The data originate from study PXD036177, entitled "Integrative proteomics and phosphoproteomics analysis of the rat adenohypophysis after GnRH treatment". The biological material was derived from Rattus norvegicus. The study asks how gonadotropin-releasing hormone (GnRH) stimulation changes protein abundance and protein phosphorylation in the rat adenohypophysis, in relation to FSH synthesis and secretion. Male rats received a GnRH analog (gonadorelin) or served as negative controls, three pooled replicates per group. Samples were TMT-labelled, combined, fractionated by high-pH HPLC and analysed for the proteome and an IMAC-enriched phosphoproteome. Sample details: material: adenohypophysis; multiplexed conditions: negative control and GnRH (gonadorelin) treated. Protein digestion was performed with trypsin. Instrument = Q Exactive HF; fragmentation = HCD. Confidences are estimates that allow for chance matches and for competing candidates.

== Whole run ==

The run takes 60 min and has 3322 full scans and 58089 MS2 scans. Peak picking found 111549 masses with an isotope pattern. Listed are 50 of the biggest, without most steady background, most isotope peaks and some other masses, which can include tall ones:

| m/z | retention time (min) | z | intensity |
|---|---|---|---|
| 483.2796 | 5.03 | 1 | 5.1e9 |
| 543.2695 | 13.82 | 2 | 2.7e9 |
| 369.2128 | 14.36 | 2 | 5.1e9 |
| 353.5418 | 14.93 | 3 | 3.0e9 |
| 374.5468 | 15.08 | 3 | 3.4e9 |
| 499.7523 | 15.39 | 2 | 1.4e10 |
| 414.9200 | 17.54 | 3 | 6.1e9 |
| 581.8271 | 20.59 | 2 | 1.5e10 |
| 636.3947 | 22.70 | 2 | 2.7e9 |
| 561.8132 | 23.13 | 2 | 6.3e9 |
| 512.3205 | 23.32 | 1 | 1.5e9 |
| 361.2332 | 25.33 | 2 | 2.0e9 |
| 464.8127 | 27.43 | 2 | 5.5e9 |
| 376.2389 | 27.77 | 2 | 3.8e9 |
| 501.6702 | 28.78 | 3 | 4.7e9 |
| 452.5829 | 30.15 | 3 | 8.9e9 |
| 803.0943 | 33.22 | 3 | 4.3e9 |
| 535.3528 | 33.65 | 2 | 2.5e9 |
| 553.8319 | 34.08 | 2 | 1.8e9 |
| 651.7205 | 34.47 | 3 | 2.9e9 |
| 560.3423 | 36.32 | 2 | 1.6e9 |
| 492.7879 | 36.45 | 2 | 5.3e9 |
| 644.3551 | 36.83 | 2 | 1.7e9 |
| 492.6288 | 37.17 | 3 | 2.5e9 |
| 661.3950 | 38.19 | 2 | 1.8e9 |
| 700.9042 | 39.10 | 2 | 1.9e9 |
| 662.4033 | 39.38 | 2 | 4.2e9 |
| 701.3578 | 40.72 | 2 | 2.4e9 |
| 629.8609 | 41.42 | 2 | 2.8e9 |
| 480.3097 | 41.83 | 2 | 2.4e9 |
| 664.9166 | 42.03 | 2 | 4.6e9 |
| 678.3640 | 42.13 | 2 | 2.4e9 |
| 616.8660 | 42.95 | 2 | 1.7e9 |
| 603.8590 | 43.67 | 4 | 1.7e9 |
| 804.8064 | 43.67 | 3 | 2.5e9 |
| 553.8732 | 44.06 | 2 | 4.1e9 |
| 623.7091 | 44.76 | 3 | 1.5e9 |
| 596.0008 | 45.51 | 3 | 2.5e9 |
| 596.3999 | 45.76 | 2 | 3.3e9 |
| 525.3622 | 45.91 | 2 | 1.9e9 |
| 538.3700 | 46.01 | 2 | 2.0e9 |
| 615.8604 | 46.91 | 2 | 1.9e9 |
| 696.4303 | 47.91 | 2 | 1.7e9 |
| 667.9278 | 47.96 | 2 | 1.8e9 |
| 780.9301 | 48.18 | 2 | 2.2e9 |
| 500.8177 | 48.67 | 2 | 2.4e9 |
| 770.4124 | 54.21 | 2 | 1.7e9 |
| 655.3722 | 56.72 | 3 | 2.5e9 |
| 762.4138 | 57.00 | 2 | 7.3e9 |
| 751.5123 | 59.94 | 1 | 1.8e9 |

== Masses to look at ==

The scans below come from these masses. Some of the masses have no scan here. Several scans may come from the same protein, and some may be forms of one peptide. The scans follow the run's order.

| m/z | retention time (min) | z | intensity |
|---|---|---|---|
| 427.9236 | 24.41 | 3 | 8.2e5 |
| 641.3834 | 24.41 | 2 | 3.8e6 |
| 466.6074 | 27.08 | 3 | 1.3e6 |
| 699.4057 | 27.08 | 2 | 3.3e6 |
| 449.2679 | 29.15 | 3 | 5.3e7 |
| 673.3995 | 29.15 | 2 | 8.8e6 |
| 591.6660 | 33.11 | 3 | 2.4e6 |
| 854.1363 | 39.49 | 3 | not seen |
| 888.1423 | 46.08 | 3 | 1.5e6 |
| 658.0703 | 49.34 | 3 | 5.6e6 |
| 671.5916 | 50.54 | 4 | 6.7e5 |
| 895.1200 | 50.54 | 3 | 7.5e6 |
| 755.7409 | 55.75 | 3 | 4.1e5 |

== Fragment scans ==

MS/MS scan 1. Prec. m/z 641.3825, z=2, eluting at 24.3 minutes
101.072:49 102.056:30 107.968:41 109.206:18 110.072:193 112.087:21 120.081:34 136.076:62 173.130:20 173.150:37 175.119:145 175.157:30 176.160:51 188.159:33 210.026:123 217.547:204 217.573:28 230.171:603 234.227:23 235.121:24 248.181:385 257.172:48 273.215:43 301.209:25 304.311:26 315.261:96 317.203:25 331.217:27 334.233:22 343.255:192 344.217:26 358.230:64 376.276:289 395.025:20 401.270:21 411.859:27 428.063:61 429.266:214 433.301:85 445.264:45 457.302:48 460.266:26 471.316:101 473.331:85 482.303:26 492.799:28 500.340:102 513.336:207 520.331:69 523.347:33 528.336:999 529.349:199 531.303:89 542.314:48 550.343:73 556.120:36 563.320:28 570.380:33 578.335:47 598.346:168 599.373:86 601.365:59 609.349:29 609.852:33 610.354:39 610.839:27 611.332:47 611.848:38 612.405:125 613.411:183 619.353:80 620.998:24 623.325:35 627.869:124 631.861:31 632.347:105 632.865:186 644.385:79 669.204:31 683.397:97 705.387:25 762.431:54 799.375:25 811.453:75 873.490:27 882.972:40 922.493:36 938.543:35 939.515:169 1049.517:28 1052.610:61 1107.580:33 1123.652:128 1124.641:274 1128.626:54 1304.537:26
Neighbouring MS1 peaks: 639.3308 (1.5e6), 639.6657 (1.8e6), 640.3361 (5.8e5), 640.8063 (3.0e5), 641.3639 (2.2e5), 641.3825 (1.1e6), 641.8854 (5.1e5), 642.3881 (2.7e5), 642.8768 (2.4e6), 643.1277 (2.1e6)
Peak assignments:
101.07 → immonium Q
136.08 → immonium Y
230.17 → cleaved tag
315.26 → a1
343.26 → b1
376.28 → y1
433.30 → y2
471.32 → b2
520.33 → y3
599.37 → b3
632.87 → p-NH3 2+
683.40 → y4
762.43 → b4
811.45 → y5
922.49 → y6-NH3
939.52 → y6
Best hit: [TMT6plex]-IQQYSGK[TMT6plex]
ID confidence: secure, 99%
From: Transmembrane protein 186 (Tmem186, Q4KLZ1)

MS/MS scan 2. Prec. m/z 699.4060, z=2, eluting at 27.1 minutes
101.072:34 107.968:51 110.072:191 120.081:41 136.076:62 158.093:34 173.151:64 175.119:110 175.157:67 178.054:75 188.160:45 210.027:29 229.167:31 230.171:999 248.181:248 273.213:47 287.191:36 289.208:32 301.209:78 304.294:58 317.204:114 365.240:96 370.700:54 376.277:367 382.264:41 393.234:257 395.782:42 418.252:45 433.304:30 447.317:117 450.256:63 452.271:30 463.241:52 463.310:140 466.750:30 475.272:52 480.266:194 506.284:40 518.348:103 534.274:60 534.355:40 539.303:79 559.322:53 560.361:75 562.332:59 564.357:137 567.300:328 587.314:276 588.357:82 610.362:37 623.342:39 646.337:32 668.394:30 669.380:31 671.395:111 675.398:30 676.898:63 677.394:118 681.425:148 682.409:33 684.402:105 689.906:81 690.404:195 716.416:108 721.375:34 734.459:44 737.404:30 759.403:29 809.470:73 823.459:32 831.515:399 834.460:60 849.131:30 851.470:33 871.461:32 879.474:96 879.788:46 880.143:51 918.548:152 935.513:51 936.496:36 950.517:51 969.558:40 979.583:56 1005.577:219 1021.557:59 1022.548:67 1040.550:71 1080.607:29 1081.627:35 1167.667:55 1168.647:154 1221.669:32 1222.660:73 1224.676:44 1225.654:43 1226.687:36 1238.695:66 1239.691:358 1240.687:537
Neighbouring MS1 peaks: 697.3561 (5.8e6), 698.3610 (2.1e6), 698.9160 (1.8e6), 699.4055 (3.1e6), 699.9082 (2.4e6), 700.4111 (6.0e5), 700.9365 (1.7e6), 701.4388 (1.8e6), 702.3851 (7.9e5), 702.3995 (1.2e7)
Peak assignments:
136.08 → immonium Y
230.17 → cleaved tag
365.24 → a1
376.28 → y1
393.23 → b1
452.27 → a2
463.31 → y2
480.27 → b2
539.30 → a3
564.36 → y3
567.30 → b3
646.34 → b4-H2O
690.40 → p-H2O 2+
721.38 → b5
734.46 → y5
831.52 → y6
834.46 → b6
918.55 → y7
935.51 → b7
1005.58 → y8
1022.55 → b8
Best hit: [TMT6plex]-YSSPGLTSK[TMT6plex]
ID confidence: secure, 99%
From: Target of rapamycin complex 2 subunit MAPKAP1 (Mapkap1, Q6AYF1)

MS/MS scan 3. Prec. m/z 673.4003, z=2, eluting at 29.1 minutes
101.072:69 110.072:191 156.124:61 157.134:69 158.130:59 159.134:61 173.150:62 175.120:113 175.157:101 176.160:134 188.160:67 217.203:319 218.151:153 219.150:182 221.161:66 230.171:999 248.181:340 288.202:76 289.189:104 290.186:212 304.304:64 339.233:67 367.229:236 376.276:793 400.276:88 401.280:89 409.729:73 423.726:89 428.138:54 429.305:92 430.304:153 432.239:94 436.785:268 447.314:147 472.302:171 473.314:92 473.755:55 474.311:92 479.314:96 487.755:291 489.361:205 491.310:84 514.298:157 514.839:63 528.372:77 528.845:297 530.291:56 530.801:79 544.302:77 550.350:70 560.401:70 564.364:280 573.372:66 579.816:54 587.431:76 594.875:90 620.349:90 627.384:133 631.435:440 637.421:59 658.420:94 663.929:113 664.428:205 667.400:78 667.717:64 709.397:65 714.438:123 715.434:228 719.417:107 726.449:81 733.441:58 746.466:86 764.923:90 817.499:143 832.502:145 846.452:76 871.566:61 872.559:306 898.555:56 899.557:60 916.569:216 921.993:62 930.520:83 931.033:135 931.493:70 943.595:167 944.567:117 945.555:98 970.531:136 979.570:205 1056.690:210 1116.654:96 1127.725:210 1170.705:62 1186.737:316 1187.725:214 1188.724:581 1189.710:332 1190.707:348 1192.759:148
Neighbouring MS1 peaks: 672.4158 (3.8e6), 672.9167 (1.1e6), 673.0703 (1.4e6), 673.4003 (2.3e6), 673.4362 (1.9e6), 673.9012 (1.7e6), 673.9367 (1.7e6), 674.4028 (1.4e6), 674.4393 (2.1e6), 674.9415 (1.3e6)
Peak assignments:
110.07 → immonium H
230.17 → cleaved tag
339.23 → a1
367.23 → b1
376.28 → y1
491.31 → y2
514.30 → b2
620.35 → y3
627.38 → b3
719.42 → y4
726.45 → b4
832.50 → y5
970.53 → b6
979.57 → y6
Best hit: [TMT6plex]-HFLVEDK[TMT6plex]
ID confidence: secure, 99%
From: SEC24 homolog C, COPII coat complex component (Sec24c, A0A0G2K626)

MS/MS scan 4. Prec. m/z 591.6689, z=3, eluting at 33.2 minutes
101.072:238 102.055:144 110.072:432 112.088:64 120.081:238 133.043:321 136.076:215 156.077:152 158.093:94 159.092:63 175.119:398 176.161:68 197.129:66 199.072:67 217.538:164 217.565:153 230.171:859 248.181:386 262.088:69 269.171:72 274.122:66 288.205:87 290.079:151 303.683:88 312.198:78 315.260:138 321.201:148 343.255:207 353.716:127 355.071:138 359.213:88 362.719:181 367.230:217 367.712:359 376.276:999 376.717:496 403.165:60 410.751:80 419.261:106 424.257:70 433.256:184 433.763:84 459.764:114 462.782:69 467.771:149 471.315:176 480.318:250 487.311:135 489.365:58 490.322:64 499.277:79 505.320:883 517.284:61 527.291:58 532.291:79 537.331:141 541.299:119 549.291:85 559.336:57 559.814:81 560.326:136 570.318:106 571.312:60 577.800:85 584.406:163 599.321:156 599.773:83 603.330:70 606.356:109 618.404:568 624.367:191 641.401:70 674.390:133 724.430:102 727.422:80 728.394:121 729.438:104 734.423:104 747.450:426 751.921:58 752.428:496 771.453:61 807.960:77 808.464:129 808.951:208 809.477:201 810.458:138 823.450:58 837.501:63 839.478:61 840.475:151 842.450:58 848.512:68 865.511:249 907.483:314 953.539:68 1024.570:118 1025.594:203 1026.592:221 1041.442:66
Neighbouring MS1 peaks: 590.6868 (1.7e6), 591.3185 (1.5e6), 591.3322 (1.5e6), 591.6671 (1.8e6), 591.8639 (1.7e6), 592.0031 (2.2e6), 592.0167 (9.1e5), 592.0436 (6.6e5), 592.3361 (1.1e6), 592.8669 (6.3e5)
Peak assignments:
101.07 → immonium Q
102.06 → immonium E
110.07 → immonium H
133.04 → immonium C(cam)
230.17 → cleaved tag
262.09 → int C[Carbamidomethyl]E-CO
269.17 → b3 2+
274.12 → int LC[Carbamidomethyl]
290.08 → int C[Carbamidomethyl]E
303.68 → b4-H2O 2+
367.23 → b1
367.71 → b5-H2O 2+
376.28 → y1
376.72 → b5 2+
403.17 → int LC[Carbamidomethyl]E
424.26 → b6-H2O 2+
433.26 → b6 2+
480.32 → b2
487.31 → y2-H2O
505.32 → y2
537.33 → b3
577.80 → b8 2+
606.36 → b4-H2O
618.40 → y3
624.37 → b4
724.43 → a5
729.44 → y4-H2O
734.42 → b5-H2O
747.45 → y4
752.43 → b5
865.51 → b6
907.48 → y5
Best hit: [TMT6plex]-HLGSQLC[Carbamidomethyl]ELEK[TMT6plex] picked at isotope +1
ID confidence: secure, 99%
From: Vacuolar protein sorting-associated protein 54 (Vps54, Q9JMK8)

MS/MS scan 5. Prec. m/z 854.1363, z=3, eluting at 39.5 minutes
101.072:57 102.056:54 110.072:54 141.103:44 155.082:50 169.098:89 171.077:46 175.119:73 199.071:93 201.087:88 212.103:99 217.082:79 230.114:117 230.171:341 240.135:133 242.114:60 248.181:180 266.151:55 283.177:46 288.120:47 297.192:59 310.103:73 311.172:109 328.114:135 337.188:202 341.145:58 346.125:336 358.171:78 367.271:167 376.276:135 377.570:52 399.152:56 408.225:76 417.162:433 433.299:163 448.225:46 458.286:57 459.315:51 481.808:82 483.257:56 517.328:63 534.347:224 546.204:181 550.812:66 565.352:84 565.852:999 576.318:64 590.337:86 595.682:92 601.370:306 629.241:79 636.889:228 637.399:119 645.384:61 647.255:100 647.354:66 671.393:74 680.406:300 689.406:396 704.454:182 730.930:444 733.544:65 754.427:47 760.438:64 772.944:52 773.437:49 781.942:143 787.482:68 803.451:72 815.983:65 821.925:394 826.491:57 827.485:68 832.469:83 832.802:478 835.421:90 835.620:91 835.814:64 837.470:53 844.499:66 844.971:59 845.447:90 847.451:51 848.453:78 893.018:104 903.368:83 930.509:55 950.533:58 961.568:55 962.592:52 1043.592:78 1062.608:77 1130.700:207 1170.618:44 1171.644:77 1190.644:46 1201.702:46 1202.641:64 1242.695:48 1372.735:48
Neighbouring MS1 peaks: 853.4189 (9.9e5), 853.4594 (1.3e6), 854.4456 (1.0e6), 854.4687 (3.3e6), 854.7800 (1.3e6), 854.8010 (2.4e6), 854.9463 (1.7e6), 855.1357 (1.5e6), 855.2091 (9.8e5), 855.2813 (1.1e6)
Peak assignments: nothing assigned
Best hit: no peptide assigned

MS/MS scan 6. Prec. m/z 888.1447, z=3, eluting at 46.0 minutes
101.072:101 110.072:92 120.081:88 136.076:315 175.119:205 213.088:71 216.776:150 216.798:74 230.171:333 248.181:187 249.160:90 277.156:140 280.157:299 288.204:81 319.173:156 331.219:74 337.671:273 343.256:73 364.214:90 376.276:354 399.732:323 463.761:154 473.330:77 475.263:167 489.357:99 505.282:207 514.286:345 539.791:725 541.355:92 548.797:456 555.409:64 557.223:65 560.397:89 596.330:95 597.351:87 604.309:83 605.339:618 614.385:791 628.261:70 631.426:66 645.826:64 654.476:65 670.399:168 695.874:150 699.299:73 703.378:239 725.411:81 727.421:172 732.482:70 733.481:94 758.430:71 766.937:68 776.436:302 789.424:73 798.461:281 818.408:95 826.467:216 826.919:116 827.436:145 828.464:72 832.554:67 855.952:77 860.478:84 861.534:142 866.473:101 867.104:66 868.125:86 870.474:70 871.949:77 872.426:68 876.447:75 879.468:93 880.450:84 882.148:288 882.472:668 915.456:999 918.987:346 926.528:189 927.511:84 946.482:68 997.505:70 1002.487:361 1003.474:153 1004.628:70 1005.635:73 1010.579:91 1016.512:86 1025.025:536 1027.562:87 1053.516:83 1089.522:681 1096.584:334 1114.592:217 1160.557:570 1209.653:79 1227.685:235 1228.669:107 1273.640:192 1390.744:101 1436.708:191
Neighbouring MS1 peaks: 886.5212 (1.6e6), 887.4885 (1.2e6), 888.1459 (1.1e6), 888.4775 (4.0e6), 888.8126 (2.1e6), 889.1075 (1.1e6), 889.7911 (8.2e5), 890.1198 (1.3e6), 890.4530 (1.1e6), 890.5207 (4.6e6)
Peak assignments:
101.07 → immonium Q
175.12 → y1
230.17 → cleaved tag
280.16 → y4 2+
337.67 → y5 2+
597.35 → b3-NH3
614.39 → b3
758.43 → b12-NH3 2+
766.94 → b12 2+
818.41 → y14-NH3 2+
826.47 → b5
826.92 → y14 2+
882.15 → p-H2O 3+
882.47 → p-NH3 3+
918.99 → y16 2+
1010.58 → b7
1016.51 → y18-NH3 2+
1025.03 → y18 2+
Best hit: [TMT6plex]-RLDPDAIPSPIQVIEDDRNNR
ID confidence: uncertain, 45%
Runners-up: [TMT6plex]-RIDPDAIPSPIQVIEDDRNNR (uncertain, 45%)
These differ only by I and L, which have the same mass.
From: SEC24 homolog C, COPII coat complex component (Sec24c, A0A0G2K626)

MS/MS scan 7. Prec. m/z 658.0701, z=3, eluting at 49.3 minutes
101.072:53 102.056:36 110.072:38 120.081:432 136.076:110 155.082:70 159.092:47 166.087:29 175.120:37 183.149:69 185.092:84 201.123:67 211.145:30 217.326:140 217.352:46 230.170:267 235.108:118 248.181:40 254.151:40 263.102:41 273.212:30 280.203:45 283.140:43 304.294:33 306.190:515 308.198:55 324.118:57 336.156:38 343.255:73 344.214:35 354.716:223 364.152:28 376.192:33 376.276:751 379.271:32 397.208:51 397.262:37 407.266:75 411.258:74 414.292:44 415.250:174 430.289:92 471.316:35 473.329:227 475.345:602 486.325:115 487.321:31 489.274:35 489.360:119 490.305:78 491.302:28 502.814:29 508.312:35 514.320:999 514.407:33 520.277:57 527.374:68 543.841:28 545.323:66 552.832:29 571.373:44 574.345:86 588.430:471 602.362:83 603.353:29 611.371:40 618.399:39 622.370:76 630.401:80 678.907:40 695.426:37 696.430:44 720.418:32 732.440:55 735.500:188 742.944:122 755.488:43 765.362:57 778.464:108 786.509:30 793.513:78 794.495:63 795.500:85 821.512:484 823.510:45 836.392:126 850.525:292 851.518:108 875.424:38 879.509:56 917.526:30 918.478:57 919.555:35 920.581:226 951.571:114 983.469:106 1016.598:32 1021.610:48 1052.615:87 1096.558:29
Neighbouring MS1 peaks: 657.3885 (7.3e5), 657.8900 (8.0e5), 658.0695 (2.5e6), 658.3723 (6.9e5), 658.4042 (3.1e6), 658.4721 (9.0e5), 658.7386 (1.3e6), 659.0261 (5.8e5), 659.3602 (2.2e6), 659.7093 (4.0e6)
Peak assignments:
101.07 → immonium Q
120.08 → immonium F
183.15 → int PL-CO
201.12 → int VT
211.15 → int PL
230.17 → cleaved tag
235.11 → int N[Deamidated]F-CO
263.10 → int N[Deamidated]F
308.20 → int PPL
364.15 → int TN[Deamidated]F
376.28 → y1
407.27 → int VPPL
411.26 → int PLVT
415.25 → b2
475.35 → y2
486.33 → a3
508.31 → int PPLVT
514.32 → b3
588.43 → y3
611.37 → b4
735.50 → y4
793.51 → a6
821.51 → b6
850.53 → y5
920.58 → b7
951.57 → y6
1052.62 → y7
Best hit: [TMT6plex]-GQVPPLVTTN[Deamidated]FLVK[TMT6plex]
ID confidence: secure, 99%
From: SEC24 homolog C, COPII coat complex component (Sec24c, A0A0G2K626)

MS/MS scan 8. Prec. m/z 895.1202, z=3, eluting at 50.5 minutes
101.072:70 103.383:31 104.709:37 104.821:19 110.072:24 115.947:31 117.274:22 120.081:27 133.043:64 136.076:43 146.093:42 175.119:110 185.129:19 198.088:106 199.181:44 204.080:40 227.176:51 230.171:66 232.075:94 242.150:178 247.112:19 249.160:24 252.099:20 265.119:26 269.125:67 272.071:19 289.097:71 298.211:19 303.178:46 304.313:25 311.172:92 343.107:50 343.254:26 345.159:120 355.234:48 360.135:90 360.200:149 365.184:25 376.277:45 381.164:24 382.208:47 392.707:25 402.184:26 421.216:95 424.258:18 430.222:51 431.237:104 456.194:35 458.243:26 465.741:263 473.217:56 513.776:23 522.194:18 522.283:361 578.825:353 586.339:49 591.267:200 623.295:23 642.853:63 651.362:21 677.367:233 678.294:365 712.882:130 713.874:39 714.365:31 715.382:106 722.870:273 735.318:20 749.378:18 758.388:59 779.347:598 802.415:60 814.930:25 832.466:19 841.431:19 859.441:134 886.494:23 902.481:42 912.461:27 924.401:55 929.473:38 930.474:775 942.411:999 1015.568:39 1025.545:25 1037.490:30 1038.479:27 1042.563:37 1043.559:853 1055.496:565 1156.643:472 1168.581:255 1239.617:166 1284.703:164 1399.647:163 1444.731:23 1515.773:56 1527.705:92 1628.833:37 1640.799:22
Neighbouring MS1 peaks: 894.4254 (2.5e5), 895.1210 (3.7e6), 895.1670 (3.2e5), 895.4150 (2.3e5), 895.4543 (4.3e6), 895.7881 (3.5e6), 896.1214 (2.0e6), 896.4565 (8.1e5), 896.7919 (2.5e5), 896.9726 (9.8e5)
Peak assignments:
101.07 → immonium Q
133.04 → immonium C(cam)
136.08 → immonium Y
175.12 → y1
185.13 → int AL
199.18 → int LL-CO
204.08 → int C[Carbamidomethyl]A-CO
227.18 → int LL
230.17 → cleaved tag
232.08 → int C[Carbamidomethyl]A
242.15 → int LQ
265.12 → int YT
289.10 → int QC[Carbamidomethyl]
298.21 → int ALL
303.18 → y2
343.25 → b1
345.16 → int C[Carbamidomethyl]AL
355.23 → int LLQ
360.14 → int QC[Carbamidomethyl]A
360.20 → y3
402.18 → int LQC[Carbamidomethyl]
431.24 → y4
458.24 → int C[Carbamidomethyl]ALL
473.22 → int LQC[Carbamidomethyl]A
586.34 → b3
591.27 → y5
678.29 → y6
715.38 → b4
779.35 → y7
802.42 → b5
841.43 → b6-H2O
859.44 → b6
902.48 → a7
912.46 → b7-H2O
924.40 → y8-H2O
930.47 → b7
942.41 → y8
1015.57 → a8
1025.55 → b8-H2O
1037.49 → y9-H2O
1043.56 → b8
1055.50 → y9
1156.64 → b9
1168.58 → y10
1239.62 → y11
1284.70 → b10
1399.65 → y12
1444.73 → b11
1515.77 → b12
1527.71 → y13
1640.80 → y14
Best hit: [TMT6plex]-LNEESGALLQC[Carbamidomethyl]ALLYTSC[Carbamidomethyl]AGQR
ID confidence: secure, 99%
From: SEC24 homolog C, COPII coat complex component (Sec24c, A0A0G2K626)

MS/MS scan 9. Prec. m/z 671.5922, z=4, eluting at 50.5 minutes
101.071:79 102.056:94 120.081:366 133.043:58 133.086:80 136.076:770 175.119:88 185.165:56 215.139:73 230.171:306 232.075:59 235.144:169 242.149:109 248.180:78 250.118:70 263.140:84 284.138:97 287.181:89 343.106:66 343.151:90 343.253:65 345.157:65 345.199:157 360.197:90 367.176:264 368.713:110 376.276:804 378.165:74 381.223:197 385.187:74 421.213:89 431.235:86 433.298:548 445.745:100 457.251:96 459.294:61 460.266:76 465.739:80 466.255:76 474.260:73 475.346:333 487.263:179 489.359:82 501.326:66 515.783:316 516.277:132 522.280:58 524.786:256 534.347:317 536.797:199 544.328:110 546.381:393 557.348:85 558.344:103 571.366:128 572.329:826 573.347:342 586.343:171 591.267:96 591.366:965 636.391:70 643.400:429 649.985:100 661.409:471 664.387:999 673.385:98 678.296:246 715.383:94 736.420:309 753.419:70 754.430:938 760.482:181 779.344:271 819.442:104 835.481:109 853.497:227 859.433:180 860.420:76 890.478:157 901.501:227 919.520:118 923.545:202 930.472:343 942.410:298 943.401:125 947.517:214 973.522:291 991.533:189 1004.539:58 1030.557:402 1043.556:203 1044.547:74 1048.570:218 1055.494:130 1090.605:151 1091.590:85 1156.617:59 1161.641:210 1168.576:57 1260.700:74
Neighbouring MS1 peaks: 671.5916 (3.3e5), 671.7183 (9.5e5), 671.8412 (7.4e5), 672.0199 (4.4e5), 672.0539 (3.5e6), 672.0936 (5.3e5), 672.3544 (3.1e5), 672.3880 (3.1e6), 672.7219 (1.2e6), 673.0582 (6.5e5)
The same neutral mass as scan 8, in a different charge state and at about the same time. Recurring here: that scan's y3, y4, y5, y6, y7, y8, y9 and y10.
Peak assignments:
101.07 → immonium Q
102.06 → immonium E
133.04 → immonium C(cam)
136.08 → immonium Y
175.12 → y1
230.17 → cleaved tag
343.25 → b1
360.20 → y3
431.24 → y4
558.34 → a3
586.34 → b3
591.27 → y5
678.30 → y6
715.38 → b4
779.34 → y7
859.43 → b6
930.47 → b7
942.41 → y8
1043.56 → b8
1055.49 → y9
1168.58 → y10
Best hit: [TMT6plex]-LNEESGALLQC[Carbamidomethyl]ALLYTSC[Carbamidomethyl]AGQR
ID confidence: secure, 99%
From: SEC24 homolog C, COPII coat complex component (Sec24c, A0A0G2K626)

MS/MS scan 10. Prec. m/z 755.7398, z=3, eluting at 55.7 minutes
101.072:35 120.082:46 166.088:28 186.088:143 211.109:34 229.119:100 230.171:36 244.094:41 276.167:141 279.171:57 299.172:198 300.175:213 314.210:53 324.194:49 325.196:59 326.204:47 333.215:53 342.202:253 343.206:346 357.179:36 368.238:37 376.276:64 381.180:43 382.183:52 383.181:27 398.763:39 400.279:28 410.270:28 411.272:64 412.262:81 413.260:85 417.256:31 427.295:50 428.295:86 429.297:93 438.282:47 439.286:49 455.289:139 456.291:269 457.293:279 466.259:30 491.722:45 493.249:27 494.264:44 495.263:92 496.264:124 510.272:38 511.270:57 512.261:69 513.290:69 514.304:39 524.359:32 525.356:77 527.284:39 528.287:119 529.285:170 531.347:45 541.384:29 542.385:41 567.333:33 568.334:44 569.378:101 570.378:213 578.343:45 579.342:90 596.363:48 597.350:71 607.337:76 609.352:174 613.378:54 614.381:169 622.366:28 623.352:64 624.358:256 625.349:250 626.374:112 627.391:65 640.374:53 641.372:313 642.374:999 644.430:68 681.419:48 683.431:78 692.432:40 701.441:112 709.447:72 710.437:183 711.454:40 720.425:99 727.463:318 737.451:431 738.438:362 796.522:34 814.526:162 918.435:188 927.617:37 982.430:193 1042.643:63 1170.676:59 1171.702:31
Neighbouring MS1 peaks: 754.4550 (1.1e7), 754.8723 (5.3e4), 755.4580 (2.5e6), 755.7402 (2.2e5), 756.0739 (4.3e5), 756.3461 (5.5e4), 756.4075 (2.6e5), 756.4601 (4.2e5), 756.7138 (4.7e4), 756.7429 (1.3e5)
Peak assignments:
101.07 → immonium Q
120.08 → immonium F
230.17 → cleaved tag
276.17 → y2
400.28 → b2
491.72 → y8 2+
683.43 → b5-H2O
701.44 → b5
796.52 → b6-H2O
814.53 → b6
918.44 → y8-CH4SO
927.62 → b7
982.43 → y8
1042.64 → b8
1170.68 → b9
Best hit: [TMT6plex]-AVITSLLDQIPEM[Oxidation]FADTR
ID confidence: probable, 90%
From: SEC24 homolog C, COPII coat complex component (Sec24c, A0A0G2K626)

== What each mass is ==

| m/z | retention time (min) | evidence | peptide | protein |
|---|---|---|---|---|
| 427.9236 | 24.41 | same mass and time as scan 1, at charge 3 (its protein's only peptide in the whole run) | [TMT6plex]-IQQYSGK[TMT6plex] | Tmem186 (rests on one peptide) |
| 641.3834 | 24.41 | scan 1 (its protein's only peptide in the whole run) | [TMT6plex]-IQQYSGK[TMT6plex] | Tmem186 (rests on one peptide) |
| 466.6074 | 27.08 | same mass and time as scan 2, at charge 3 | [TMT6plex]-YSSPGLTSK[TMT6plex] | Mapkap1 |
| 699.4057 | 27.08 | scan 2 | [TMT6plex]-YSSPGLTSK[TMT6plex] | Mapkap1 |
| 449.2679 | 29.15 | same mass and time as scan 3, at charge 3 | [TMT6plex]-HFLVEDK[TMT6plex] | Sec24c |
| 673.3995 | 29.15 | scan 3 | [TMT6plex]-HFLVEDK[TMT6plex] | Sec24c |
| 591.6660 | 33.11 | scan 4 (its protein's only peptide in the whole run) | [TMT6plex]-HLGSQLC[Carbamidomethyl]ELEK[TMT6plex] picked at isotope +1 | Vps54 (rests on one peptide) |
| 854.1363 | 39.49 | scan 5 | unlabelled | - |
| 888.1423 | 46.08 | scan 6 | [TMT6plex]-RLDPDAIPSPIQVIEDDRNNR (I or L uncertain) | Sec24c |
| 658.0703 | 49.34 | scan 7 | [TMT6plex]-GQVPPLVTTN[Deamidated]FLVK[TMT6plex] | Sec24c |
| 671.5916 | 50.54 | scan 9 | [TMT6plex]-LNEESGALLQC[Carbamidomethyl]ALLYTSC[Carbamidomethyl]AGQR | Sec24c |
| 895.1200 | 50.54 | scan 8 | [TMT6plex]-LNEESGALLQC[Carbamidomethyl]ALLYTSC[Carbamidomethyl]AGQR | Sec24c |
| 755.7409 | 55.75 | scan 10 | [TMT6plex]-AVITSLLDQIPEM[Oxidation]FADTR | Sec24c |

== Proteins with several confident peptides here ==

- Scans 3, 6, 7, 8, 9 and 10: 5 peptides of SEC24 homolog C, COPII coat complex component (Sec24c, A0A0G2K626). These scans cover residues 344-364, 375-388, 620-637, 823-844 and 1088-1094 of its 1118 residues.